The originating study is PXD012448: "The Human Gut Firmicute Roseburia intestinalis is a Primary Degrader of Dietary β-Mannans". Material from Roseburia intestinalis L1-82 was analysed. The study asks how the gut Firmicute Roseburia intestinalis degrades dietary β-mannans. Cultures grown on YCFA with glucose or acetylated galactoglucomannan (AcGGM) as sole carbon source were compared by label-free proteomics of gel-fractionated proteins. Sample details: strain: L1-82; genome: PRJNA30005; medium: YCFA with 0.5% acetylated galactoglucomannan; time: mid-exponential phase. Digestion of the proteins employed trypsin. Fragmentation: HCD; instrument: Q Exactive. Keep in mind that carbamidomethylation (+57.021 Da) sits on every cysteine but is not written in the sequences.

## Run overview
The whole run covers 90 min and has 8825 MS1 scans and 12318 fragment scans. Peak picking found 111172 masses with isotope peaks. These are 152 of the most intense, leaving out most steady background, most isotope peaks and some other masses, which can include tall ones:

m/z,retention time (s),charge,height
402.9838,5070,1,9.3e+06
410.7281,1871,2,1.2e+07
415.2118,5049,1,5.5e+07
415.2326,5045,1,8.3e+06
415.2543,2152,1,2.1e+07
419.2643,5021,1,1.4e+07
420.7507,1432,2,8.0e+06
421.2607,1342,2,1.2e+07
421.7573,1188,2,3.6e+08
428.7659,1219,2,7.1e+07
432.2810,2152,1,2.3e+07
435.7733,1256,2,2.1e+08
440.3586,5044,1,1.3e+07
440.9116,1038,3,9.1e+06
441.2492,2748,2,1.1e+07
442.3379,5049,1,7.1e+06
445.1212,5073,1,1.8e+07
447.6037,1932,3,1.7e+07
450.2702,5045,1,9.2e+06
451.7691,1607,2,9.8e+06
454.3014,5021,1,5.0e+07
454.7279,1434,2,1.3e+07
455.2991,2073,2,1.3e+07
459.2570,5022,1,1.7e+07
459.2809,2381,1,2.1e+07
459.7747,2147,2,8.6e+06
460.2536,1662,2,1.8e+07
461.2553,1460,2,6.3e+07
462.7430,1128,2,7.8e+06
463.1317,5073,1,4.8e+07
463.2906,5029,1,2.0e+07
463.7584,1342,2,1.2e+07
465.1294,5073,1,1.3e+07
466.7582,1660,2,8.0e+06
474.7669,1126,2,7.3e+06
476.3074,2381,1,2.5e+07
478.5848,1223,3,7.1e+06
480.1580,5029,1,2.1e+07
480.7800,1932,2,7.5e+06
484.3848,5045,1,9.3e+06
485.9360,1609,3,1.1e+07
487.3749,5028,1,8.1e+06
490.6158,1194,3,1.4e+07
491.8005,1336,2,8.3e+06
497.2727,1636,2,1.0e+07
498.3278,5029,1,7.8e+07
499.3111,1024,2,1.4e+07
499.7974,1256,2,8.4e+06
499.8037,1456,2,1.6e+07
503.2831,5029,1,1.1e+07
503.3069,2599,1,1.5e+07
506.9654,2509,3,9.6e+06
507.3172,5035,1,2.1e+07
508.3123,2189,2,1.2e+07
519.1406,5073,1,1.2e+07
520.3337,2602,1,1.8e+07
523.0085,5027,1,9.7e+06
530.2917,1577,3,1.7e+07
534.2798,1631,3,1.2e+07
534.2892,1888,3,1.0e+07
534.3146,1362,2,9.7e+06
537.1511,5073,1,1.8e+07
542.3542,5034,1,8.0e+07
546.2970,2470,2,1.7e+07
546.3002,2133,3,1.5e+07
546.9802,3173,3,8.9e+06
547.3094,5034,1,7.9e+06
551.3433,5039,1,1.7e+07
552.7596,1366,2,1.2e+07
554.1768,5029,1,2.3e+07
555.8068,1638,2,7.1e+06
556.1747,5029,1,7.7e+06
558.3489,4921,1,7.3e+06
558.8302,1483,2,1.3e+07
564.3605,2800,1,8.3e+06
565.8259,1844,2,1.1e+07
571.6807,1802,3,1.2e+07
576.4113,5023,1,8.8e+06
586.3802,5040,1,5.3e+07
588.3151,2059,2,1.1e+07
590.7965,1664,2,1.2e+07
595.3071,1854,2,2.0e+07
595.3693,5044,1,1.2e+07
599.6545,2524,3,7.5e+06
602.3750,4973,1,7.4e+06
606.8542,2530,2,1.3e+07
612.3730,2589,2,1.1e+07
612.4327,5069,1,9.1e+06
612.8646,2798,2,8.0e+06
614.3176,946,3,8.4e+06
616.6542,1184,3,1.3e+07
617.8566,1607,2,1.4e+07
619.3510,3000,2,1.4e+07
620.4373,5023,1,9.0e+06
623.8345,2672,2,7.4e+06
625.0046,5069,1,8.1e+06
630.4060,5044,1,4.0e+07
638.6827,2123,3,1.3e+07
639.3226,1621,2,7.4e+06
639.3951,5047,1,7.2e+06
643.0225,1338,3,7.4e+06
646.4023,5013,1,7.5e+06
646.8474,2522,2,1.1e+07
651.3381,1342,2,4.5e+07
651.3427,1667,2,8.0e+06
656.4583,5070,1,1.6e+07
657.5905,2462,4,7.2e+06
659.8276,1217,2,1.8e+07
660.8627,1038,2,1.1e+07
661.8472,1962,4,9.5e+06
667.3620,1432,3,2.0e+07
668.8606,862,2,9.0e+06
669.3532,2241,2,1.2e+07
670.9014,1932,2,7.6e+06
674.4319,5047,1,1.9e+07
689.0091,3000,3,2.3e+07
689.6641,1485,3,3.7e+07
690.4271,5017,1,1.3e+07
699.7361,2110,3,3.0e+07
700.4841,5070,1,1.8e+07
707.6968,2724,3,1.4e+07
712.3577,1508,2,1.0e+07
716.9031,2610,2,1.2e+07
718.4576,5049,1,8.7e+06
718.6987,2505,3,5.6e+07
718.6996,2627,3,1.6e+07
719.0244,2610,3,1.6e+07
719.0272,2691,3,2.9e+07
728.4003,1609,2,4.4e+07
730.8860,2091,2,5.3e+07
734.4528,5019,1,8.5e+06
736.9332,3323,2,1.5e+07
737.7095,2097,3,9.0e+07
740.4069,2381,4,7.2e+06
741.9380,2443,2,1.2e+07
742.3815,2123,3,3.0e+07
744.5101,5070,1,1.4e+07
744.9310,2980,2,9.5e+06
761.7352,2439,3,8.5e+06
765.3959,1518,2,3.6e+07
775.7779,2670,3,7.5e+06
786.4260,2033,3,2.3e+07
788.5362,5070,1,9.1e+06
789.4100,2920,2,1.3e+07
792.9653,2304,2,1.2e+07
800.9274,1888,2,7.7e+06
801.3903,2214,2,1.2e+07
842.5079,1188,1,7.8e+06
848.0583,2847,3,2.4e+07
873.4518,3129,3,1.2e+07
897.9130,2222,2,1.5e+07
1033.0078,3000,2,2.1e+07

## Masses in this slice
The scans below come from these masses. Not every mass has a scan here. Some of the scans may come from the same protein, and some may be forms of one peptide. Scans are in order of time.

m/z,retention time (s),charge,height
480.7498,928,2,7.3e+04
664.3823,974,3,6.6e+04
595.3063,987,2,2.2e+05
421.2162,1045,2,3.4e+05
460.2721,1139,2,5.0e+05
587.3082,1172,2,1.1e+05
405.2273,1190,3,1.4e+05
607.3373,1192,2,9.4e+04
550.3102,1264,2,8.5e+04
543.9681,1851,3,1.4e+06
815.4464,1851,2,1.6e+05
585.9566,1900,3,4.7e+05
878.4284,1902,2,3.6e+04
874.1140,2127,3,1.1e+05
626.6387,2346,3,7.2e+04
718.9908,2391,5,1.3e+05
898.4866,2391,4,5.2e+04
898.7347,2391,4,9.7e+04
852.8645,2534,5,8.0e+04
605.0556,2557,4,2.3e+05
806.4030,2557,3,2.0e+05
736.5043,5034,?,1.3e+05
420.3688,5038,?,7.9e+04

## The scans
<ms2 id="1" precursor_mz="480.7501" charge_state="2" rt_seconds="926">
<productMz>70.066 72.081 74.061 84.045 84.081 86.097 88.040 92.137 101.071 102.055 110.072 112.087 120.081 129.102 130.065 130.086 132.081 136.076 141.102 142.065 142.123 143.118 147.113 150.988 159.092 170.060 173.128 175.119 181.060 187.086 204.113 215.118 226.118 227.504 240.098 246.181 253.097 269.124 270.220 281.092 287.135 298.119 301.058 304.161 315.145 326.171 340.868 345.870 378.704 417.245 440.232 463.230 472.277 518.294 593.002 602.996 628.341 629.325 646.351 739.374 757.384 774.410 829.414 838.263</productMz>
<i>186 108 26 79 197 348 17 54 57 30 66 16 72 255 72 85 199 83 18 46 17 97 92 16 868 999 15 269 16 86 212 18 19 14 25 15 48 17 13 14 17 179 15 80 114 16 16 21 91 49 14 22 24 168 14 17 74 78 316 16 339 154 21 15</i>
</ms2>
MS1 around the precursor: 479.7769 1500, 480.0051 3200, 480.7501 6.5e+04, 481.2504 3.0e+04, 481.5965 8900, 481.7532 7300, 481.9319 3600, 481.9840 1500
Identified fragments:
74.061	immonium T
84.045	immonium E-H2O
86.097	immonium L/I
101.071	immonium Q
102.055	immonium E
112.087	immonium R-NH3
159.092	immonium W
175.119	y1
287.135	y2-NH3
298.119	b2-NH3
304.161	y2
315.145	b2
378.704	y6-H2O++
417.245	y3
518.294	y4
628.341	y5-H2O
629.325	y5-NH3
646.351	y5
757.384	y6-NH3
774.410	y6
Suggested sequence: WQQTIER [confident]
Protein: Malonyl CoA-acyl carrier protein transacylase (fabD, A0AAQ2U903)

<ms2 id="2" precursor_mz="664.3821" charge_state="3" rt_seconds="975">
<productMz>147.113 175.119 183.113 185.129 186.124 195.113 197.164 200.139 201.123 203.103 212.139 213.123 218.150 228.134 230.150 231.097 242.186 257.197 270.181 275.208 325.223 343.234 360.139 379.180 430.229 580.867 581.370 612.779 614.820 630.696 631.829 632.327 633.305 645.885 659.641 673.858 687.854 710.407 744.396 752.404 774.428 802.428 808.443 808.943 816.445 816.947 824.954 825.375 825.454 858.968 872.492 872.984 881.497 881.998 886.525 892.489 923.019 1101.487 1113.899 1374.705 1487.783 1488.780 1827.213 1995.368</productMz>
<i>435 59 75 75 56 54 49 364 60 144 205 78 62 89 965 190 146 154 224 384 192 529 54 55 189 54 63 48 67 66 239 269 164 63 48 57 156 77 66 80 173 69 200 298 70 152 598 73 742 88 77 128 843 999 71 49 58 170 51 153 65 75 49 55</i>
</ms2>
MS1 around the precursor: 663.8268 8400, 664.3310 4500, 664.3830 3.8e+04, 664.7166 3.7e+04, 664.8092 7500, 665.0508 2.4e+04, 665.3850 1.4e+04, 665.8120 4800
Identified fragments: nothing assigned
Suggested sequence: unknown

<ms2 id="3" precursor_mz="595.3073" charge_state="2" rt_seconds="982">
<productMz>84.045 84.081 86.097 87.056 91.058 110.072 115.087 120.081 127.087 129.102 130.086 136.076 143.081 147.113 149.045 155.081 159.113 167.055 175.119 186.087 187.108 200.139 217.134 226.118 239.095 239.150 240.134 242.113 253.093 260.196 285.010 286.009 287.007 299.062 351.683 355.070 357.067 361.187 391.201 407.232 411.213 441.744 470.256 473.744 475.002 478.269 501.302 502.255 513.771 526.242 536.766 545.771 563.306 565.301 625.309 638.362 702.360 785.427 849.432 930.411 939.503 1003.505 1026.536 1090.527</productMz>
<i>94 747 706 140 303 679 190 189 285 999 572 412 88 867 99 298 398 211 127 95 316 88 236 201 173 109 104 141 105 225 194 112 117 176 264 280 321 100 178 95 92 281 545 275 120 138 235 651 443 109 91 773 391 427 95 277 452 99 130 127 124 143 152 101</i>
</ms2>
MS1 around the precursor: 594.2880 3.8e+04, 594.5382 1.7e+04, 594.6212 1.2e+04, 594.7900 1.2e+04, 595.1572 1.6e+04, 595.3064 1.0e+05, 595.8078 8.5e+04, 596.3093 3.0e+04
Identified fragments:
84.081	immonium K-NH3
86.097	immonium L/I
110.072	immonium H
120.081	immonium F
127.087	internal GP-CO
129.102	y1-H2O
130.086	y1-NH3
147.113	y1
155.081	internal GP
159.113	a2
187.108	b2
226.118	b3-H2O
242.113	internal SGP
260.196	y2
351.683	y6++
407.232	y3
441.744	y8-CH4SO++
470.256	y9-CH4SO++
473.744	y8++
478.269	y4
501.302	y5-CH4SO
502.255	y9++
513.771	y10-CH4SO++
536.766	y10-H2O++
545.771	y10++
563.306	precursor-CH4SO++
565.301	y5
625.309	b6
638.362	y6-CH4SO
702.360	y6
785.427	y7-CH4SO
849.432	y7
930.411	b9
939.503	y9-CH4SO
1003.505	y9
1026.536	y10-CH4SO
1090.527	y10
Suggested sequence: VSGPFHSAM(ox)LK [confident]
Protein: Malonyl CoA-acyl carrier protein transacylase (fabD, A0AAQ2U903)

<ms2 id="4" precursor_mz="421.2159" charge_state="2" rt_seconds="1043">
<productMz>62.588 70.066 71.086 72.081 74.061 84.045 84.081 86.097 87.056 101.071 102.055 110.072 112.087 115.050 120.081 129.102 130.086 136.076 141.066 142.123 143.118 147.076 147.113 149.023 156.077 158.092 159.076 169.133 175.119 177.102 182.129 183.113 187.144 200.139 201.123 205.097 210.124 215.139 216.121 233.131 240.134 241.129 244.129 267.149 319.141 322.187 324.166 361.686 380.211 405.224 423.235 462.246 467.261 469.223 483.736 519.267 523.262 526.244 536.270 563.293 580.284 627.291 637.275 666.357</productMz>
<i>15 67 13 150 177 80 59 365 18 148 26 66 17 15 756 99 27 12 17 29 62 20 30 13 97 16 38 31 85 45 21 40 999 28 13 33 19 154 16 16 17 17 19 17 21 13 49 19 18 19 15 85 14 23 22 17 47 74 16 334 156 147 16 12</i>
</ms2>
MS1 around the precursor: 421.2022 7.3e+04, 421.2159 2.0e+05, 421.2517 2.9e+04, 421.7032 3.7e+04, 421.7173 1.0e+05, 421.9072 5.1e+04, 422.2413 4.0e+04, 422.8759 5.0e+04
Identified fragments:
74.061	a1
86.097	immonium L/I
112.087	immonium R-NH3
120.081	immonium F
141.066	internal TG-H2O
158.092	y1-NH3
159.076	internal TG
175.119	y1
177.102	internal GF-CO
187.144	a2
205.097	internal GF
215.139	b2
361.686	y6-H2O++
405.224	y3-CH4SO
462.246	y4-CH4SO
469.223	y3
526.244	y4
563.293	y5-CH4SO
627.291	y5
Suggested sequence: TLTGFM(ox)R [confident]
Protein: Malonyl CoA-acyl carrier protein transacylase (fabD, A0AAQ2U903)

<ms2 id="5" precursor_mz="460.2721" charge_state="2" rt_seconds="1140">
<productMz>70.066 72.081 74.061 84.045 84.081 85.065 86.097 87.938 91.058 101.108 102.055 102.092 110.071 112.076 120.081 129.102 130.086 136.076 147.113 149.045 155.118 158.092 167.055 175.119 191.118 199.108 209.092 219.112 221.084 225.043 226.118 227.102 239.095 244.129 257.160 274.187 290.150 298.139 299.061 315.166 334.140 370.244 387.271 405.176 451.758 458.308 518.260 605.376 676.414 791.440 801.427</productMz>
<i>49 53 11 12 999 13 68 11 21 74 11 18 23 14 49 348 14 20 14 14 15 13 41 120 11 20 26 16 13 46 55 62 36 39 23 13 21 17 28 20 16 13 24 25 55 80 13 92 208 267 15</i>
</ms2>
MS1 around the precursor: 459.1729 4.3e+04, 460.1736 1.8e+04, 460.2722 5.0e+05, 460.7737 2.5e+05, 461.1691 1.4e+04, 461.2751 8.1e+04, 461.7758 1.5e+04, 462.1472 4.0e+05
Identified fragments:
72.081	immonium V
84.081	immonium K-NH3
86.097	immonium L/I
101.108	a1
120.081	immonium F
158.092	y1-NH3
175.119	y1
191.118	internal AF-CO
219.112	internal AF
226.118	b2-H2O
227.102	b2-NH3
244.129	b2
257.160	y2-NH3
274.187	y2
290.150	internal AFA
298.139	b3-NH3
315.166	b3
334.140	internal DAF
370.244	y3-NH3
387.271	y3
405.176	internal DAFA
451.758	precursor-NH3++
458.308	y4
605.376	y5
676.414	y6
791.440	y7
Suggested sequence: KDAFALVR [confident]
Protein: Malonyl CoA-acyl carrier protein transacylase (fabD, A0AAQ2U903)

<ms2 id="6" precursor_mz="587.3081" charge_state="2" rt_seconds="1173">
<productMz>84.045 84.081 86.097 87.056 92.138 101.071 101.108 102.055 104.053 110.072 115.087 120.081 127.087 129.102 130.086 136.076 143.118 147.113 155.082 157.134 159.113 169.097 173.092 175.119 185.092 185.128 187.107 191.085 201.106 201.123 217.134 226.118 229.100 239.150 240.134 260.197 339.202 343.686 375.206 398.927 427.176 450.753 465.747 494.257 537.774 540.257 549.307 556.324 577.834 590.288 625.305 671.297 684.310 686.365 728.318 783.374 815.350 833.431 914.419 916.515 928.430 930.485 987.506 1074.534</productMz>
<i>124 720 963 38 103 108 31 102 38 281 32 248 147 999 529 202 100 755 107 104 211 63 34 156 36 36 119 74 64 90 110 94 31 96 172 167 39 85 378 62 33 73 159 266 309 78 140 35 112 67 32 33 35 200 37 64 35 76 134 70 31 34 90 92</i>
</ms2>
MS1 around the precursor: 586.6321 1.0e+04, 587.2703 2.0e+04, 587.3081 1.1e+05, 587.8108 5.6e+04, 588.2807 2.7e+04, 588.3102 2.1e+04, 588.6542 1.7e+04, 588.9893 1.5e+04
Relative to scan 3, the neutral mass is about 16.00 Da lighter. The peaks in common include scan 3's b2, b6, y1 and y2. Moved by the same mass, divided by the ion's charge: scan 3's b9 to 914.419, y5 to 549.307, y6 to 686.365, y6++ to 343.686, y7 to 833.431.
Identified fragments:
84.081	immonium K-NH3
86.097	immonium L/I
101.108	immonium K
104.053	immonium M
110.072	immonium H
120.081	immonium F
127.087	internal GP-CO
129.102	y1-H2O
130.086	y1-NH3
147.113	y1
155.082	internal GP
159.113	a2
169.097	b2-H2O
187.107	b2
226.118	b3-H2O
260.197	y2
343.686	y6++
427.176	internal HSAM
465.747	y8++
494.257	y9++
537.774	y10++
540.257	internal PFHSA
549.307	y5
625.305	b6
671.297	internal PFHSAM
686.365	y6
783.374	b8
833.431	y7
914.419	b9
930.485	y8
987.506	y9
1074.534	y10
Suggested sequence: VSGPFHSAMLK [confident]
Protein: Malonyl CoA-acyl carrier protein transacylase (fabD, A0AAQ2U903)

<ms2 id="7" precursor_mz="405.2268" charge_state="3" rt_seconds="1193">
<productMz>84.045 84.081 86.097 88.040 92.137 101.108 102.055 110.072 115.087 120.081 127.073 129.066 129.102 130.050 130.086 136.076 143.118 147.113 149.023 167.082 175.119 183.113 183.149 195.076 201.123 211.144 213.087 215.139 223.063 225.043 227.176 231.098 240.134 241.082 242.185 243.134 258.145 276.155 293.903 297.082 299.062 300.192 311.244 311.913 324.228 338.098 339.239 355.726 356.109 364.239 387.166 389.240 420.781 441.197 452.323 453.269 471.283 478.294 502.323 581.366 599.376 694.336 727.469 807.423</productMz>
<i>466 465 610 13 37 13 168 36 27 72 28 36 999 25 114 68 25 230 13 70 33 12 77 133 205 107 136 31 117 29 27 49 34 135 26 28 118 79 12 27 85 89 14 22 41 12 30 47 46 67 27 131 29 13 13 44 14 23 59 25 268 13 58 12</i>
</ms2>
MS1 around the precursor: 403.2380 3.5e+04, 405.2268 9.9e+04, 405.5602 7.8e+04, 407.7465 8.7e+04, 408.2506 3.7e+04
Identified fragments:
84.045	immonium E-H2O
84.081	immonium K-NH3
86.097	immonium L/I
88.040	immonium D
101.108	immonium K
102.055	a1
129.102	y1-H2O
130.086	y1-NH3
147.113	y1
231.098	a2
241.082	b2-H2O
258.145	y2-H2O
276.155	y2
300.192	y5++
324.228	internal PLL
339.239	internal IKP
355.726	y6-NH3++
356.109	b3-H2O
364.239	y6++
389.240	y3
420.781	y7++
452.323	internal IKPL
453.269	internal PLLE
478.294	y8++
502.323	y4
581.366	y5-H2O
599.376	y5
694.336	b6-H2O
727.469	y6
807.423	b7-H2O
Suggested sequence: EEDIKPLLEK [confident]
Protein: Malonyl CoA-acyl carrier protein transacylase (fabD, A0AAQ2U903)

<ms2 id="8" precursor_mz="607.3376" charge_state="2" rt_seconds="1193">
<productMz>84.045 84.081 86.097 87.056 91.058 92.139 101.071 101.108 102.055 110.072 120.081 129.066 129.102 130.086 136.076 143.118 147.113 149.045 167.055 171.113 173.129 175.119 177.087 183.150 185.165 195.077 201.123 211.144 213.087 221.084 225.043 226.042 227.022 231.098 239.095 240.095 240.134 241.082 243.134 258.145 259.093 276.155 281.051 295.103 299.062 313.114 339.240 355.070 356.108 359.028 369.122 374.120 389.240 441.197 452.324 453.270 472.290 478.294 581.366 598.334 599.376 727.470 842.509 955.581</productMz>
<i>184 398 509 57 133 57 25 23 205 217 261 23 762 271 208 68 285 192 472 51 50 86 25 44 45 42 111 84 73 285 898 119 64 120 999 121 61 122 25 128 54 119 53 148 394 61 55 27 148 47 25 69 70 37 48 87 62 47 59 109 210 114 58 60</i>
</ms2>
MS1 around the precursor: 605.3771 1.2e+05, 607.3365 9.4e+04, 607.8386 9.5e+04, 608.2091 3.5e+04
Same neutral mass as scan 7, in a different charge state and at about the same time. The peaks in common include scan 7's y1, y2, y3, y5, y6 and y8++.
Identified fragments:
84.045	immonium E-H2O
84.081	immonium K-NH3
86.097	immonium L/I
101.108	immonium K
102.055	a1
129.102	y1-H2O
130.086	y1-NH3
147.113	y1
231.098	a2
241.082	b2-H2O
258.145	y2-H2O
259.093	b2
276.155	y2
339.240	internal IKP
356.108	b3-H2O
374.120	b3
389.240	y3
452.324	internal IKPL
453.270	internal PLLE
478.294	y8++
581.366	y5-H2O
598.334	precursor-H2O++
599.376	y5
727.470	y6
955.581	y8
Suggested sequence: EEDIKPLLEK [confident]
Protein: Malonyl CoA-acyl carrier protein transacylase (fabD, A0AAQ2U903)

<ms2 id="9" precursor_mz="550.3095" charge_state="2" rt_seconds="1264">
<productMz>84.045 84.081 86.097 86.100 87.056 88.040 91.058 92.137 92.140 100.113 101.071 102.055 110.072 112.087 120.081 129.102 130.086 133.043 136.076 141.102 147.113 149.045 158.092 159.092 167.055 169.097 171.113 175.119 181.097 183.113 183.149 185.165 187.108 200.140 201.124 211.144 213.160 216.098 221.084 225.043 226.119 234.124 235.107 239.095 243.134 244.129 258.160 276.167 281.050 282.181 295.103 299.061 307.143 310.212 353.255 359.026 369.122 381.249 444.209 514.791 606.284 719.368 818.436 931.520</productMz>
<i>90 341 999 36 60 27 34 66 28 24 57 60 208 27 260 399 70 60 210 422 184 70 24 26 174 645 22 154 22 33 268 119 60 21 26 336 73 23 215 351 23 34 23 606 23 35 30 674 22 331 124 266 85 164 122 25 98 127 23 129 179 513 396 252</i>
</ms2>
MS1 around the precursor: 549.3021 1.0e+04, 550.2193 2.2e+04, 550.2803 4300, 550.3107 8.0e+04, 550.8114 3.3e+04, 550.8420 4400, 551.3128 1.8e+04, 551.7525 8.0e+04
Identified fragments:
86.097	immonium L/I
87.056	immonium N
88.040	immonium D
112.087	immonium R-NH3
141.102	a2
158.092	y1-NH3
169.097	b2
175.119	y1
183.149	internal PL-CO
185.165	internal LV-CO
211.144	internal PL
213.160	internal LV
216.098	internal NT
258.160	y2-H2O
276.167	y2
282.181	b3
310.212	internal PLV
353.255	a4
381.249	b4
444.209	internal INTD
514.791	y9++
606.284	y5
719.368	y6
818.436	y7
931.520	y8
Suggested sequence: APLVINTDTR [confident]
Protein: Flagellar assembly factor FliW (fliW, C7GBH9)

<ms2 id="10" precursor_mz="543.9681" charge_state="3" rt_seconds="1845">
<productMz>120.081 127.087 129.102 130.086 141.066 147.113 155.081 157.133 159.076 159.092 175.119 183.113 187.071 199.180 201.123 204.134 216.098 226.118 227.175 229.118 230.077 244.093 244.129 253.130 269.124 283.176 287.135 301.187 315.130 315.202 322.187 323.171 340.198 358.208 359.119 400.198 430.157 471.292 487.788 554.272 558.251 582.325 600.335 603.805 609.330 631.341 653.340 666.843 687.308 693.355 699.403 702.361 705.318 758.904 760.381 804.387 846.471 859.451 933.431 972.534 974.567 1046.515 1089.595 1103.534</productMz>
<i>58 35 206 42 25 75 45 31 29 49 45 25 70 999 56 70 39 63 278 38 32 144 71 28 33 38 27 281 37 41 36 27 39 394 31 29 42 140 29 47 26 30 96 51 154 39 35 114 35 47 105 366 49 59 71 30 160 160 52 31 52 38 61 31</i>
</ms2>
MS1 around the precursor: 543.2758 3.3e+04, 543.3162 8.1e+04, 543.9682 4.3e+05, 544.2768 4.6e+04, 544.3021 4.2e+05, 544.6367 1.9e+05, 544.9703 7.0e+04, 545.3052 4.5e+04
Identified fragments:
120.081	immonium F
127.087	internal GP-CO
129.102	y1-H2O
130.086	y1-NH3
147.113	y1
155.081	internal GP
159.076	internal AD-CO
187.071	internal AD
199.180	a2
201.123	internal VE-CO
204.134	y2
227.175	b2
229.118	internal VE
244.093	internal ADG
244.129	internal DK
283.176	y3-H2O
301.187	y3
315.130	internal ADGA
340.198	y4-H2O
358.208	y4
359.119	internal DGAD
471.292	y5
487.788	y9++
582.325	y6-H2O
600.335	y6
609.330	y12++
666.843	y13++
693.355	y14-H2O++
699.403	y7
702.361	y14++
758.904	y15++
846.471	y8
974.567	y9
1089.595	y10
Suggested sequence: LIADGADKFVEIGPGK [confident]
Protein: Malonyl CoA-acyl carrier protein transacylase (fabD, A0AAQ2U903)

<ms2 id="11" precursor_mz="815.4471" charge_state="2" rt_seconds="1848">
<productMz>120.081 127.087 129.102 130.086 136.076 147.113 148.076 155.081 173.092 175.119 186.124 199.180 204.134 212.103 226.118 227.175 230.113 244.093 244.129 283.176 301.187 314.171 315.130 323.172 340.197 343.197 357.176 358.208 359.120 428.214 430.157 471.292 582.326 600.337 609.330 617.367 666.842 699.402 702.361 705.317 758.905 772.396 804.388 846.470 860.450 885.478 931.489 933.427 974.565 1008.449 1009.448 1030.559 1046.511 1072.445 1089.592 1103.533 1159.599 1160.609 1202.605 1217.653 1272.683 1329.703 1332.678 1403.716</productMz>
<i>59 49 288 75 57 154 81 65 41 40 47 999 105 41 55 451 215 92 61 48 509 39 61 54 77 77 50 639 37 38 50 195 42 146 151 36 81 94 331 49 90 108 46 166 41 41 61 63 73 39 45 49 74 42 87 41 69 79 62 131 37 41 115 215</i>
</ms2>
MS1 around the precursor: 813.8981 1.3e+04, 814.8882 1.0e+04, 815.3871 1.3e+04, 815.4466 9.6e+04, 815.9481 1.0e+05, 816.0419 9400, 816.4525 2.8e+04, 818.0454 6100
Same neutral mass as scan 10, at another charge and at about the same time. The peaks in common include scan 10's y7, y8, y9, y10, y12++, y13++, y14++ and y15++.
Identified fragments:
120.081	immonium F
127.087	internal GP-CO
129.102	y1-H2O
130.086	y1-NH3
147.113	y1
155.081	internal GP
186.124	y2-H2O
199.180	a2
204.134	y2
212.103	internal GPG
227.175	b2
244.093	internal ADG
244.129	internal DK
283.176	y3-H2O
301.187	y3
315.130	internal ADGA
340.197	y4-H2O
357.176	internal IADG
358.208	y4
359.120	internal DGAD
471.292	y5
582.326	y6-H2O
600.337	y6
609.330	y12++
666.842	y13++
699.402	y7
702.361	y14++
758.905	y15++
846.470	y8
931.489	b9
974.565	y9
1030.559	b10
1089.592	y10
1159.599	b11
1160.609	b11 isotope
1217.653	y12
1272.683	b12
1329.703	b13
1332.678	y13
1403.716	y14
Suggested sequence: LIADGADKFVEIGPGK [confident]
Protein: Malonyl CoA-acyl carrier protein transacylase (fabD, A0AAQ2U903)

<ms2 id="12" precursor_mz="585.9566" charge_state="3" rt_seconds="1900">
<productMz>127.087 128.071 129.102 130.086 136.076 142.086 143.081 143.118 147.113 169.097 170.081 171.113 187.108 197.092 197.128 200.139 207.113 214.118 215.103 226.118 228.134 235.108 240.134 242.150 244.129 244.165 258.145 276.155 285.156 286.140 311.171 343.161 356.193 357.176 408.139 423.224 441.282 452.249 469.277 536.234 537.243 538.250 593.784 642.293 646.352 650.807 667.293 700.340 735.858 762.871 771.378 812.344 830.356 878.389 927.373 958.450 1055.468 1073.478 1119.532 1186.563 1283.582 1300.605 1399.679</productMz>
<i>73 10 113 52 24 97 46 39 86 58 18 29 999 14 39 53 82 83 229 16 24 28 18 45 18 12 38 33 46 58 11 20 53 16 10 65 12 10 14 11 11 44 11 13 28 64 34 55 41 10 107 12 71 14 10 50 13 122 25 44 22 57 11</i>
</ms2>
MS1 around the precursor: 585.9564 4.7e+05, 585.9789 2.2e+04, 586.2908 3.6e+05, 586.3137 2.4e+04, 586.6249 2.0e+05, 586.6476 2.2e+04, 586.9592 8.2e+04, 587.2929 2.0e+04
Identified fragments:
129.102	y1-H2O
130.086	y1-NH3
136.076	immonium Y
143.081	internal AA
143.118	internal VA-CO
147.113	y1
171.113	internal VA
187.108	a2
197.092	b2-H2O
200.139	internal NI-CO
214.118	internal VN
215.103	b2
228.134	internal NI
242.150	internal VAA
244.129	internal DK
258.145	a3
276.155	y2
285.156	internal AVN
286.140	b3
343.161	internal NID
356.193	internal AAVN
357.176	b4
408.139	internal YED
423.224	y3
536.234	internal DKYE
537.243	y8++
538.250	y4
593.784	y9++
642.293	y10-NH3++
650.807	y10++
667.293	y5
700.340	y11++
735.858	y12++
762.871	y13-NH3++
771.378	y13++
812.344	y6-H2O
830.356	y6
958.450	y7
1055.468	y8-H2O
1073.478	y8
1186.563	y9
1283.582	y10-NH3
1300.605	y10
1399.679	y11
Suggested sequence: DVAAVNIDKYEDFEK [confident]
Protein: Malonyl CoA-acyl carrier protein transacylase (fabD, A0AAQ2U903)

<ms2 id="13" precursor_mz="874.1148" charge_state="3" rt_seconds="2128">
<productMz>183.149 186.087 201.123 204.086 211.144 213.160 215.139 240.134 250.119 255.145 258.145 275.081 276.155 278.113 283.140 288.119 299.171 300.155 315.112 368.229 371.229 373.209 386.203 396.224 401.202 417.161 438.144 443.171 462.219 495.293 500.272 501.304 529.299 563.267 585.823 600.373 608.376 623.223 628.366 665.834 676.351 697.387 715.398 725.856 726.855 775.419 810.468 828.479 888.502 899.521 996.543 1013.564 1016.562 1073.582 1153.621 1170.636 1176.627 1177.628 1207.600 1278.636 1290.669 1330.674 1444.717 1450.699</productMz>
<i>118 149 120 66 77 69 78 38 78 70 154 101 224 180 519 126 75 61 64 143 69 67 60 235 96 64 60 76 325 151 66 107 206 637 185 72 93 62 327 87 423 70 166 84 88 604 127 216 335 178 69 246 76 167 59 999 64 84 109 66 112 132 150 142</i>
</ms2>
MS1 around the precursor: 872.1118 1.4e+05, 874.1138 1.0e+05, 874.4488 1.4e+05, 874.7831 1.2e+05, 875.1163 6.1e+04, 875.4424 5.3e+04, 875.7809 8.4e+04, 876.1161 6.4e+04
Identified fragments:
186.087	internal AN
201.123	internal SI
213.160	internal IV
215.139	internal IT
250.119	internal NY-CO
258.145	y2-H2O
275.081	internal NC
276.155	y2
278.113	internal NY
283.140	internal PGQ
288.119	internal TEG
299.171	internal IAN
300.155	internal EGI
315.112	internal CPG
371.229	internal VSIA
386.203	internal SIAN
396.224	internal PGQI
401.202	internal TEGI
417.161	internal TGEE
438.144	internal YNC
443.171	internal CPGQ
462.219	y4
495.293	internal PGQIV
500.272	y9-NH3++
501.304	a5
529.299	b5
563.267	y5
585.823	y11++
600.373	a6
608.376	internal PGQIVI
628.366	b6
665.834	y12++
676.351	y6
697.387	b7-H2O
715.398	b7
725.856	b13++
775.419	y7
810.468	b8-H2O
828.479	b8
888.502	y8
899.521	b9
996.543	b10-NH3
1013.564	b10
1016.562	y9
1073.582	y10
1170.636	y11
1176.627	b11
1177.628	b11 isotope
1290.669	b12
1330.674	y12
1444.717	y13
1450.699	b13
Suggested sequence: KTEGIVSIANYNCPGQIVITGEEK [confident]
Protein: Malonyl CoA-acyl carrier protein transacylase (fabD, A0AAQ2U903)

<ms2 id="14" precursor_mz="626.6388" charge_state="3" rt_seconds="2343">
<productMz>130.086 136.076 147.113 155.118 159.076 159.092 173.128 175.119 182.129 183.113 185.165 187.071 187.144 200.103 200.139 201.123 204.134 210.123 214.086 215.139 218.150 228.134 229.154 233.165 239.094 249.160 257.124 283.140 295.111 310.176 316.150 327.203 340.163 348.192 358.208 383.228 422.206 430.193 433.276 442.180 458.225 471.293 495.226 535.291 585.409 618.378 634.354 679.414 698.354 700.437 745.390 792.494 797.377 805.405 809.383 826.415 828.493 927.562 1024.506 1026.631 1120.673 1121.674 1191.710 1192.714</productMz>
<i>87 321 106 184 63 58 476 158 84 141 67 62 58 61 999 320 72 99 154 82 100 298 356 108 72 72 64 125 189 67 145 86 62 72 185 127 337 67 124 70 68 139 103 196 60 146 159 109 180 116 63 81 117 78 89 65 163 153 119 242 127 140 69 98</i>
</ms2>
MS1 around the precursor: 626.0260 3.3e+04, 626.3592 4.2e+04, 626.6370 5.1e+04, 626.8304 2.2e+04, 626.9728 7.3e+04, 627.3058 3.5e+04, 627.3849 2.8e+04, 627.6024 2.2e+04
Identified fragments:
130.086	y1-NH3
136.076	immonium Y
147.113	y1
173.128	a2
183.113	b2-H2O
200.139	y2-H2O
201.123	b2
218.150	y2
257.124	internal QGA
283.140	internal PGQ
340.163	internal PGQG
348.192	b3
358.208	y4-CH4SO
422.206	y4
442.180	internal FM(ox)F
471.293	y5-CH4SO
495.226	b4
535.291	y5
634.354	y6-CH4SO
698.354	y6
809.383	y7-NH3
826.415	y7
Suggested sequence: TVFM(ox)FPGQGAQYIGM(ox)AK [confident]
Protein: Malonyl CoA-acyl carrier protein transacylase (fabD, A0AAQ2U903)

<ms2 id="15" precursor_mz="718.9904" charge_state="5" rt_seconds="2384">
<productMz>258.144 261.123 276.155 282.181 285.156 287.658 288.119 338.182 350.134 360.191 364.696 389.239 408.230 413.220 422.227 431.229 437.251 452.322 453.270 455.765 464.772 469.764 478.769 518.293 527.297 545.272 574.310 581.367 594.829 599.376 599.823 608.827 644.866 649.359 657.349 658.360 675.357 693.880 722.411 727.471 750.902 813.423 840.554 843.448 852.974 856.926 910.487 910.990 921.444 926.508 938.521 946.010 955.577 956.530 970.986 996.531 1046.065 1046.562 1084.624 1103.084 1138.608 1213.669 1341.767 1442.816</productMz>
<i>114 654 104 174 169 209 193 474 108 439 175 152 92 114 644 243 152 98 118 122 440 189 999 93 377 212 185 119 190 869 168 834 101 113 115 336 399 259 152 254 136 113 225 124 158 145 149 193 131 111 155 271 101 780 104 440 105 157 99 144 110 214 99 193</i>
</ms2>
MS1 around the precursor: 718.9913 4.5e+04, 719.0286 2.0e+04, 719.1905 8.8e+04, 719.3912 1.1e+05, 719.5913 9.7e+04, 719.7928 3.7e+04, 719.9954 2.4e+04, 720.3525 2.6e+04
Against scan 8, the neutral mass is about 2377.25 Da heavier. Recurring here: scan 8's y2, y3, y5, y6 and y8.
Identified fragments:
258.144	b7+++
261.123	internal PY
276.155	y2
282.181	internal PAI
285.156	internal VAN
287.658	b5++
288.119	internal TAD
338.182	b3
350.134	internal ADY
360.191	internal PYV
389.239	y3
413.220	b8-H2O++
422.227	b8++
431.229	internal PYVA
437.251	b4
452.322	internal IKPL
453.270	internal PLLE
469.764	b9-H2O++
478.769	b9++
518.293	b10-H2O++
527.297	b10++
545.272	internal PYVAN
574.310	b5
581.367	y5-H2O
599.376	y5
599.823	b11-H2O++
608.827	b11++
649.359	b12-H2O++
657.349	b6-H2O
658.360	b12++
675.357	b6
693.880	b13++
727.471	y6
750.902	b14++
840.554	y7
843.448	b8
852.974	y14++
910.487	y15++
910.990	y15++ isotope
938.521	b9-H2O
946.010	y16++
955.577	y8
956.530	b9
996.531	y17++
1046.065	y18++
1046.562	y18++ isotope
1084.624	y9
1103.084	y19++
1138.608	y20++
1213.669	y10
1341.767	y11
1442.816	y12
Suggested sequence: HVTVHTPAIPYVANVTADYVTKEEDIKPLLEK [confident]
Protein: Malonyl CoA-acyl carrier protein transacylase (fabD, A0AAQ2U903)

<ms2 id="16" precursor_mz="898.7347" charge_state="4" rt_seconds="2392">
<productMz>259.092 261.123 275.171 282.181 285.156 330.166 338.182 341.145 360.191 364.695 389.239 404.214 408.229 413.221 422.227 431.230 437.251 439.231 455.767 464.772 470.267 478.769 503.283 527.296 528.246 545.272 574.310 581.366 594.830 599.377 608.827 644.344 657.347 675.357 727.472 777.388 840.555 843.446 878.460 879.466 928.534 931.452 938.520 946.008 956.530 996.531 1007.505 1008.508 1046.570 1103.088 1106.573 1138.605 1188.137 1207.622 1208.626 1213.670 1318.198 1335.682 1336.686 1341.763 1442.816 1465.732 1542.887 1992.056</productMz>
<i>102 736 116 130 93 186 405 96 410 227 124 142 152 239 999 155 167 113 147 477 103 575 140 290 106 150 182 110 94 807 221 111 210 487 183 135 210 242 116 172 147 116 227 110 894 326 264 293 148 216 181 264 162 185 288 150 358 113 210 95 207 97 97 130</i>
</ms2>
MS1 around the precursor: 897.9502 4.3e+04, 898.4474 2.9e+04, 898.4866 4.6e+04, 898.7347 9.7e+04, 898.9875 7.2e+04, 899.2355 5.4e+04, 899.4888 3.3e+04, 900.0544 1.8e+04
Identified fragments:
259.092	internal EE
261.123	internal PY
282.181	internal PAI
285.156	internal VAN
338.182	b3
360.191	internal PYV
389.239	y3
413.221	b8-H2O++
422.227	b8++
431.230	internal PYVA
437.251	b4
439.231	internal TVHT
478.769	b9++
527.296	b10++
545.272	internal PYVAN
574.310	b5
581.366	y5-H2O
599.377	y5
608.827	b11++
644.344	internal PYVANV
657.347	b6-H2O
675.357	b6
727.472	y6
840.555	y7
843.446	b8
928.534	a9
938.520	b9-H2O
946.008	y16++
956.530	b9
996.531	y17++
1103.088	y19++
1138.605	y20++
1188.137	y21++
1213.670	y10
1318.198	y23++
1341.763	y11
1442.816	y12
1992.056	y17
Suggested sequence: HVTVHTPAIPYVANVTADYVTKEEDIKPLLEK isolated at M+1 [confident]
Protein: Malonyl CoA-acyl carrier protein transacylase (fabD, A0AAQ2U903)

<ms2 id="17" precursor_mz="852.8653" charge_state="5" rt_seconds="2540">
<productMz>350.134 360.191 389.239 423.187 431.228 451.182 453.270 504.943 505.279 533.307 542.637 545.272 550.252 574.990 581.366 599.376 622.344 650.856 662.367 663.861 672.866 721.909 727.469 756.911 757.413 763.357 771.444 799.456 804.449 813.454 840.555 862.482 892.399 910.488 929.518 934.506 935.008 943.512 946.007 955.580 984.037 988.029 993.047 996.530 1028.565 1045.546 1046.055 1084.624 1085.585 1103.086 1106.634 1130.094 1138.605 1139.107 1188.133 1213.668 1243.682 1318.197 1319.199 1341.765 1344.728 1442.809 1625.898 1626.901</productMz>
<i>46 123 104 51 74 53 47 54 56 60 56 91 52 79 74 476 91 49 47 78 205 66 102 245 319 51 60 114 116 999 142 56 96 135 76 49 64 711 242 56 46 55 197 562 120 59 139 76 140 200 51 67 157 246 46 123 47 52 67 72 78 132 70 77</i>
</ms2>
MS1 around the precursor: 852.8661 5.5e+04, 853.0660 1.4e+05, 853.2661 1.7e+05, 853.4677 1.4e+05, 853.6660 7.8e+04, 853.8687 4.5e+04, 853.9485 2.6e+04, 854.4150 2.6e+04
Relative to scan 15, the neutral mass is about 669.37 Da heavier. Shared peaks include that scan's y11, y12, y15++, y16++, y17++, y18++, y19++ and y20++. Shifted by that mass, divided by the ion's charge: scan 15's b5 to 1243.682 (b11 here), b5++ to 622.344 (b11++ here), b6 to 1344.728 (b12 here), b8++ to 756.911 (b14++ here), b9 to 1625.898 (b15 here).
Identified fragments:
350.134	internal ADY
360.191	internal PYV
389.239	y3
431.228	internal PYVA
451.182	internal TADY
453.270	internal PLLE
504.943	b14+++
505.279	b14+++ isotope
542.637	b15+++
545.272	internal PYVAN
574.990	b16+++
581.366	y5-H2O
599.376	y5
622.344	b11++
662.367	b18+++
663.861	b12-H2O++
672.866	b12++
721.909	y12++
727.469	y6
756.911	b14++
757.413	b14++ isotope
771.444	y13++
804.449	b15-H2O++
813.454	b15++
840.555	y7
910.488	y15++
934.506	b17-H2O++
935.008	b17-NH3++
943.512	b17++
946.007	y16++
955.580	y8
984.037	b18-H2O++
993.047	b18++
996.530	y17++
1028.565	b19++
1046.055	y18++
1084.624	y9
1085.585	b20++
1103.086	y19++
1130.094	y20-NH3++
1138.605	y20++
1139.107	y20++ isotope
1188.133	y21++
1213.668	y10
1243.682	b11
1318.197	y23++
1341.765	y11
1344.728	b12
1442.809	y12
1625.898	b15
1626.901	b15 isotope
Suggested sequence: LGEELKHVTVHTPAIPYVANVTADYVTKEEDIKPLLEK [confident]
Protein: Malonyl CoA-acyl carrier protein transacylase (fabD, A0AAQ2U903)

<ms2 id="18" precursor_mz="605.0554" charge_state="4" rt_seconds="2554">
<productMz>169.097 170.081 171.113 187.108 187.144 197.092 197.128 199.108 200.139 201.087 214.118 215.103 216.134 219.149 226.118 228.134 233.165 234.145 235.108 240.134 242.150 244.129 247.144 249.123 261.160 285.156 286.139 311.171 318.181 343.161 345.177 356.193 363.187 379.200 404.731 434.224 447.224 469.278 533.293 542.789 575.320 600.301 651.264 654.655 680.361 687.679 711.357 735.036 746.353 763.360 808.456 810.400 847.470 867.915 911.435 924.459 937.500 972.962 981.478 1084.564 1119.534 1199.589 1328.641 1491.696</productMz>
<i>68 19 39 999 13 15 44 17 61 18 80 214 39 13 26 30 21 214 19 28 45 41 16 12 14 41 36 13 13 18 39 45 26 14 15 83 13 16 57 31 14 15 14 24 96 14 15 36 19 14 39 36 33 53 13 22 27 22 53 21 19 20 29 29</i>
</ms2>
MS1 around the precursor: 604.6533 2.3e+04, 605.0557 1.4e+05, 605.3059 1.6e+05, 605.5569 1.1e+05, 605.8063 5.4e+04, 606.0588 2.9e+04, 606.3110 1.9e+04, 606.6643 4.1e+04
Relative to scan 12, the neutral mass is about 661.34 Da heavier. Recurring here: that scan's b2 and b3. Moved by the same mass: scan 12's y1 to 808.456 (y7 here), y2 to 937.500 (y8 here), y3 to 1084.564 (y9 here), y4 to 1199.589 (y10 here), y5 to 1328.641 (y11 here).
Identified fragments:
171.113	internal VA
187.108	a2
197.092	b2-H2O
200.139	internal NI-CO
201.087	internal AE
214.118	internal VN
215.103	b2
216.134	y2-H2O
219.149	internal FV-CO
228.134	internal NI
234.145	y2
242.150	internal VAA
244.129	internal DK
247.144	internal FV
285.156	internal AVN
286.139	b3
318.181	internal FVA
343.161	internal NID
345.177	y3-H2O
356.193	internal AAVN
363.187	y3
404.731	y7++
434.224	y4
447.224	internal FVAE
533.293	y5
542.789	y9++
600.301	y10++
654.655	y16+++
680.361	y6
687.679	y17+++
711.357	y18+++
735.036	y19+++
746.353	y12++
808.456	y7
810.400	y13++
867.915	y14++
924.459	y15++
937.500	y8
972.962	y16-NH3++
981.478	y16++
1084.564	y9
1199.589	y10
1328.641	y11
1491.696	y12
Suggested sequence: DVAAVNIDKYEDFEKFVAESK [confident]
Protein: Malonyl CoA-acyl carrier protein transacylase (fabD, A0AAQ2U903)

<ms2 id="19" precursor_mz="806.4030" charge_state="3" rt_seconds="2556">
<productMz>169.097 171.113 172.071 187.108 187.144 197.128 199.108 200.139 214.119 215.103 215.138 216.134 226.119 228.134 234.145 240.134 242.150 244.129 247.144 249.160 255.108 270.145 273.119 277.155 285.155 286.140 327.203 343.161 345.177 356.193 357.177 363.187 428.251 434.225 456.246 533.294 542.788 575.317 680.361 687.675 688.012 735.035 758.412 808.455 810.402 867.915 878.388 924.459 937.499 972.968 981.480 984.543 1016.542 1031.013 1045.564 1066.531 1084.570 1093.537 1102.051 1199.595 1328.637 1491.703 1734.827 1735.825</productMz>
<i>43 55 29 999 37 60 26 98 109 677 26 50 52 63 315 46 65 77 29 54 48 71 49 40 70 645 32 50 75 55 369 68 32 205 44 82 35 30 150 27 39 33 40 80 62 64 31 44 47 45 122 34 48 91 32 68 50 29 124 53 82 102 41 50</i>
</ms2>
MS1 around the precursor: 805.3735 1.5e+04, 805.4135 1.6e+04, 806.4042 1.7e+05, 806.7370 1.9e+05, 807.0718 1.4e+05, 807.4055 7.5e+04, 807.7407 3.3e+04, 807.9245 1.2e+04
Same neutral mass as scan 18, in a different charge state and at about the same time. The peaks in common include scan 18's y10, y11, y12, y13++, y14++, y15++, y16++ and y19+++.
Identified fragments:
171.113	internal VA
187.108	a2
200.139	internal NI-CO
214.119	internal VN
215.103	b2
216.134	y2-H2O
228.134	internal NI
234.145	y2
242.150	internal VAA
244.129	internal DK
247.144	internal FV
285.155	internal AVN
286.140	b3
327.203	internal VNI
343.161	internal NID
345.177	y3-H2O
356.193	internal AAVN
357.177	b4
363.187	y3
428.251	a5
434.225	y4
456.246	b5
533.294	y5
542.788	y9++
680.361	y6
735.035	y19+++
808.455	y7
810.402	y13++
867.915	y14++
924.459	y15++
937.499	y8
972.968	y16-NH3++
981.480	y16++
1031.013	y17++
1066.531	y18++
1084.570	y9
1093.537	y19-NH3++
1102.051	y19++
1199.595	y10
1328.637	y11
1491.703	y12
1734.827	y14
1735.825	y14 isotope
Suggested sequence: DVAAVNIDKYEDFEKFVAESK [confident]
Protein: Malonyl CoA-acyl carrier protein transacylase (fabD, A0AAQ2U903)

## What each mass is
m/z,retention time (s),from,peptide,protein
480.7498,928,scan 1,WQQTIER,fabD
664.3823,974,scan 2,no label,-
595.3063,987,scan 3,VSGPFHSAM(ox)LK,fabD
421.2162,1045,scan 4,TLTGFM(ox)R,fabD
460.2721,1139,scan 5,KDAFALVR,fabD
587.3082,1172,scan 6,VSGPFHSAMLK,fabD
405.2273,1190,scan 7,EEDIKPLLEK,fabD
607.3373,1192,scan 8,EEDIKPLLEK,fabD
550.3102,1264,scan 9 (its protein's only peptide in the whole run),APLVINTDTR,fliW (rests on one peptide)
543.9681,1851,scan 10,LIADGADKFVEIGPGK,fabD
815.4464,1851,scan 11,LIADGADKFVEIGPGK,fabD
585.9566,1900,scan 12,DVAAVNIDKYEDFEK,fabD
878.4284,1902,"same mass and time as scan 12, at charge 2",DVAAVNIDKYEDFEK,fabD
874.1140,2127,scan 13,KTEGIVSIANYNCPGQIVITGEEK,fabD
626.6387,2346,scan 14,TVFM(ox)FPGQGAQYIGM(ox)AK,fabD
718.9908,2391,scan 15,HVTVHTPAIPYVANVTADYVTKEEDIKPLLEK,fabD
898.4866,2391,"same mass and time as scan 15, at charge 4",HVTVHTPAIPYVANVTADYVTKEEDIKPLLEK,fabD
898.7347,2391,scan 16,HVTVHTPAIPYVANVTADYVTKEEDIKPLLEK isolated at M+1,fabD
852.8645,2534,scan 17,LGEELKHVTVHTPAIPYVANVTADYVTKEEDIKPLLEK,fabD
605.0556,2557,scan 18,DVAAVNIDKYEDFEKFVAESK,fabD
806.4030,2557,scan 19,DVAAVNIDKYEDFEKFVAESK,fabD
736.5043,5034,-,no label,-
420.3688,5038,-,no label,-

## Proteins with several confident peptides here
- Scans 1, 3, 4, 5, 6, 7, 8, 10, 11, 12, 13, 14, 15, 16, 17, 18 and 19: 12 peptides of Malonyl CoA-acyl carrier protein transacylase (fabD, A0AAQ2U903). These scans cover residues 33-49, 135-142, 175-198, 220-230, 236-273, 281-310 and 315-335 of its 337 residues.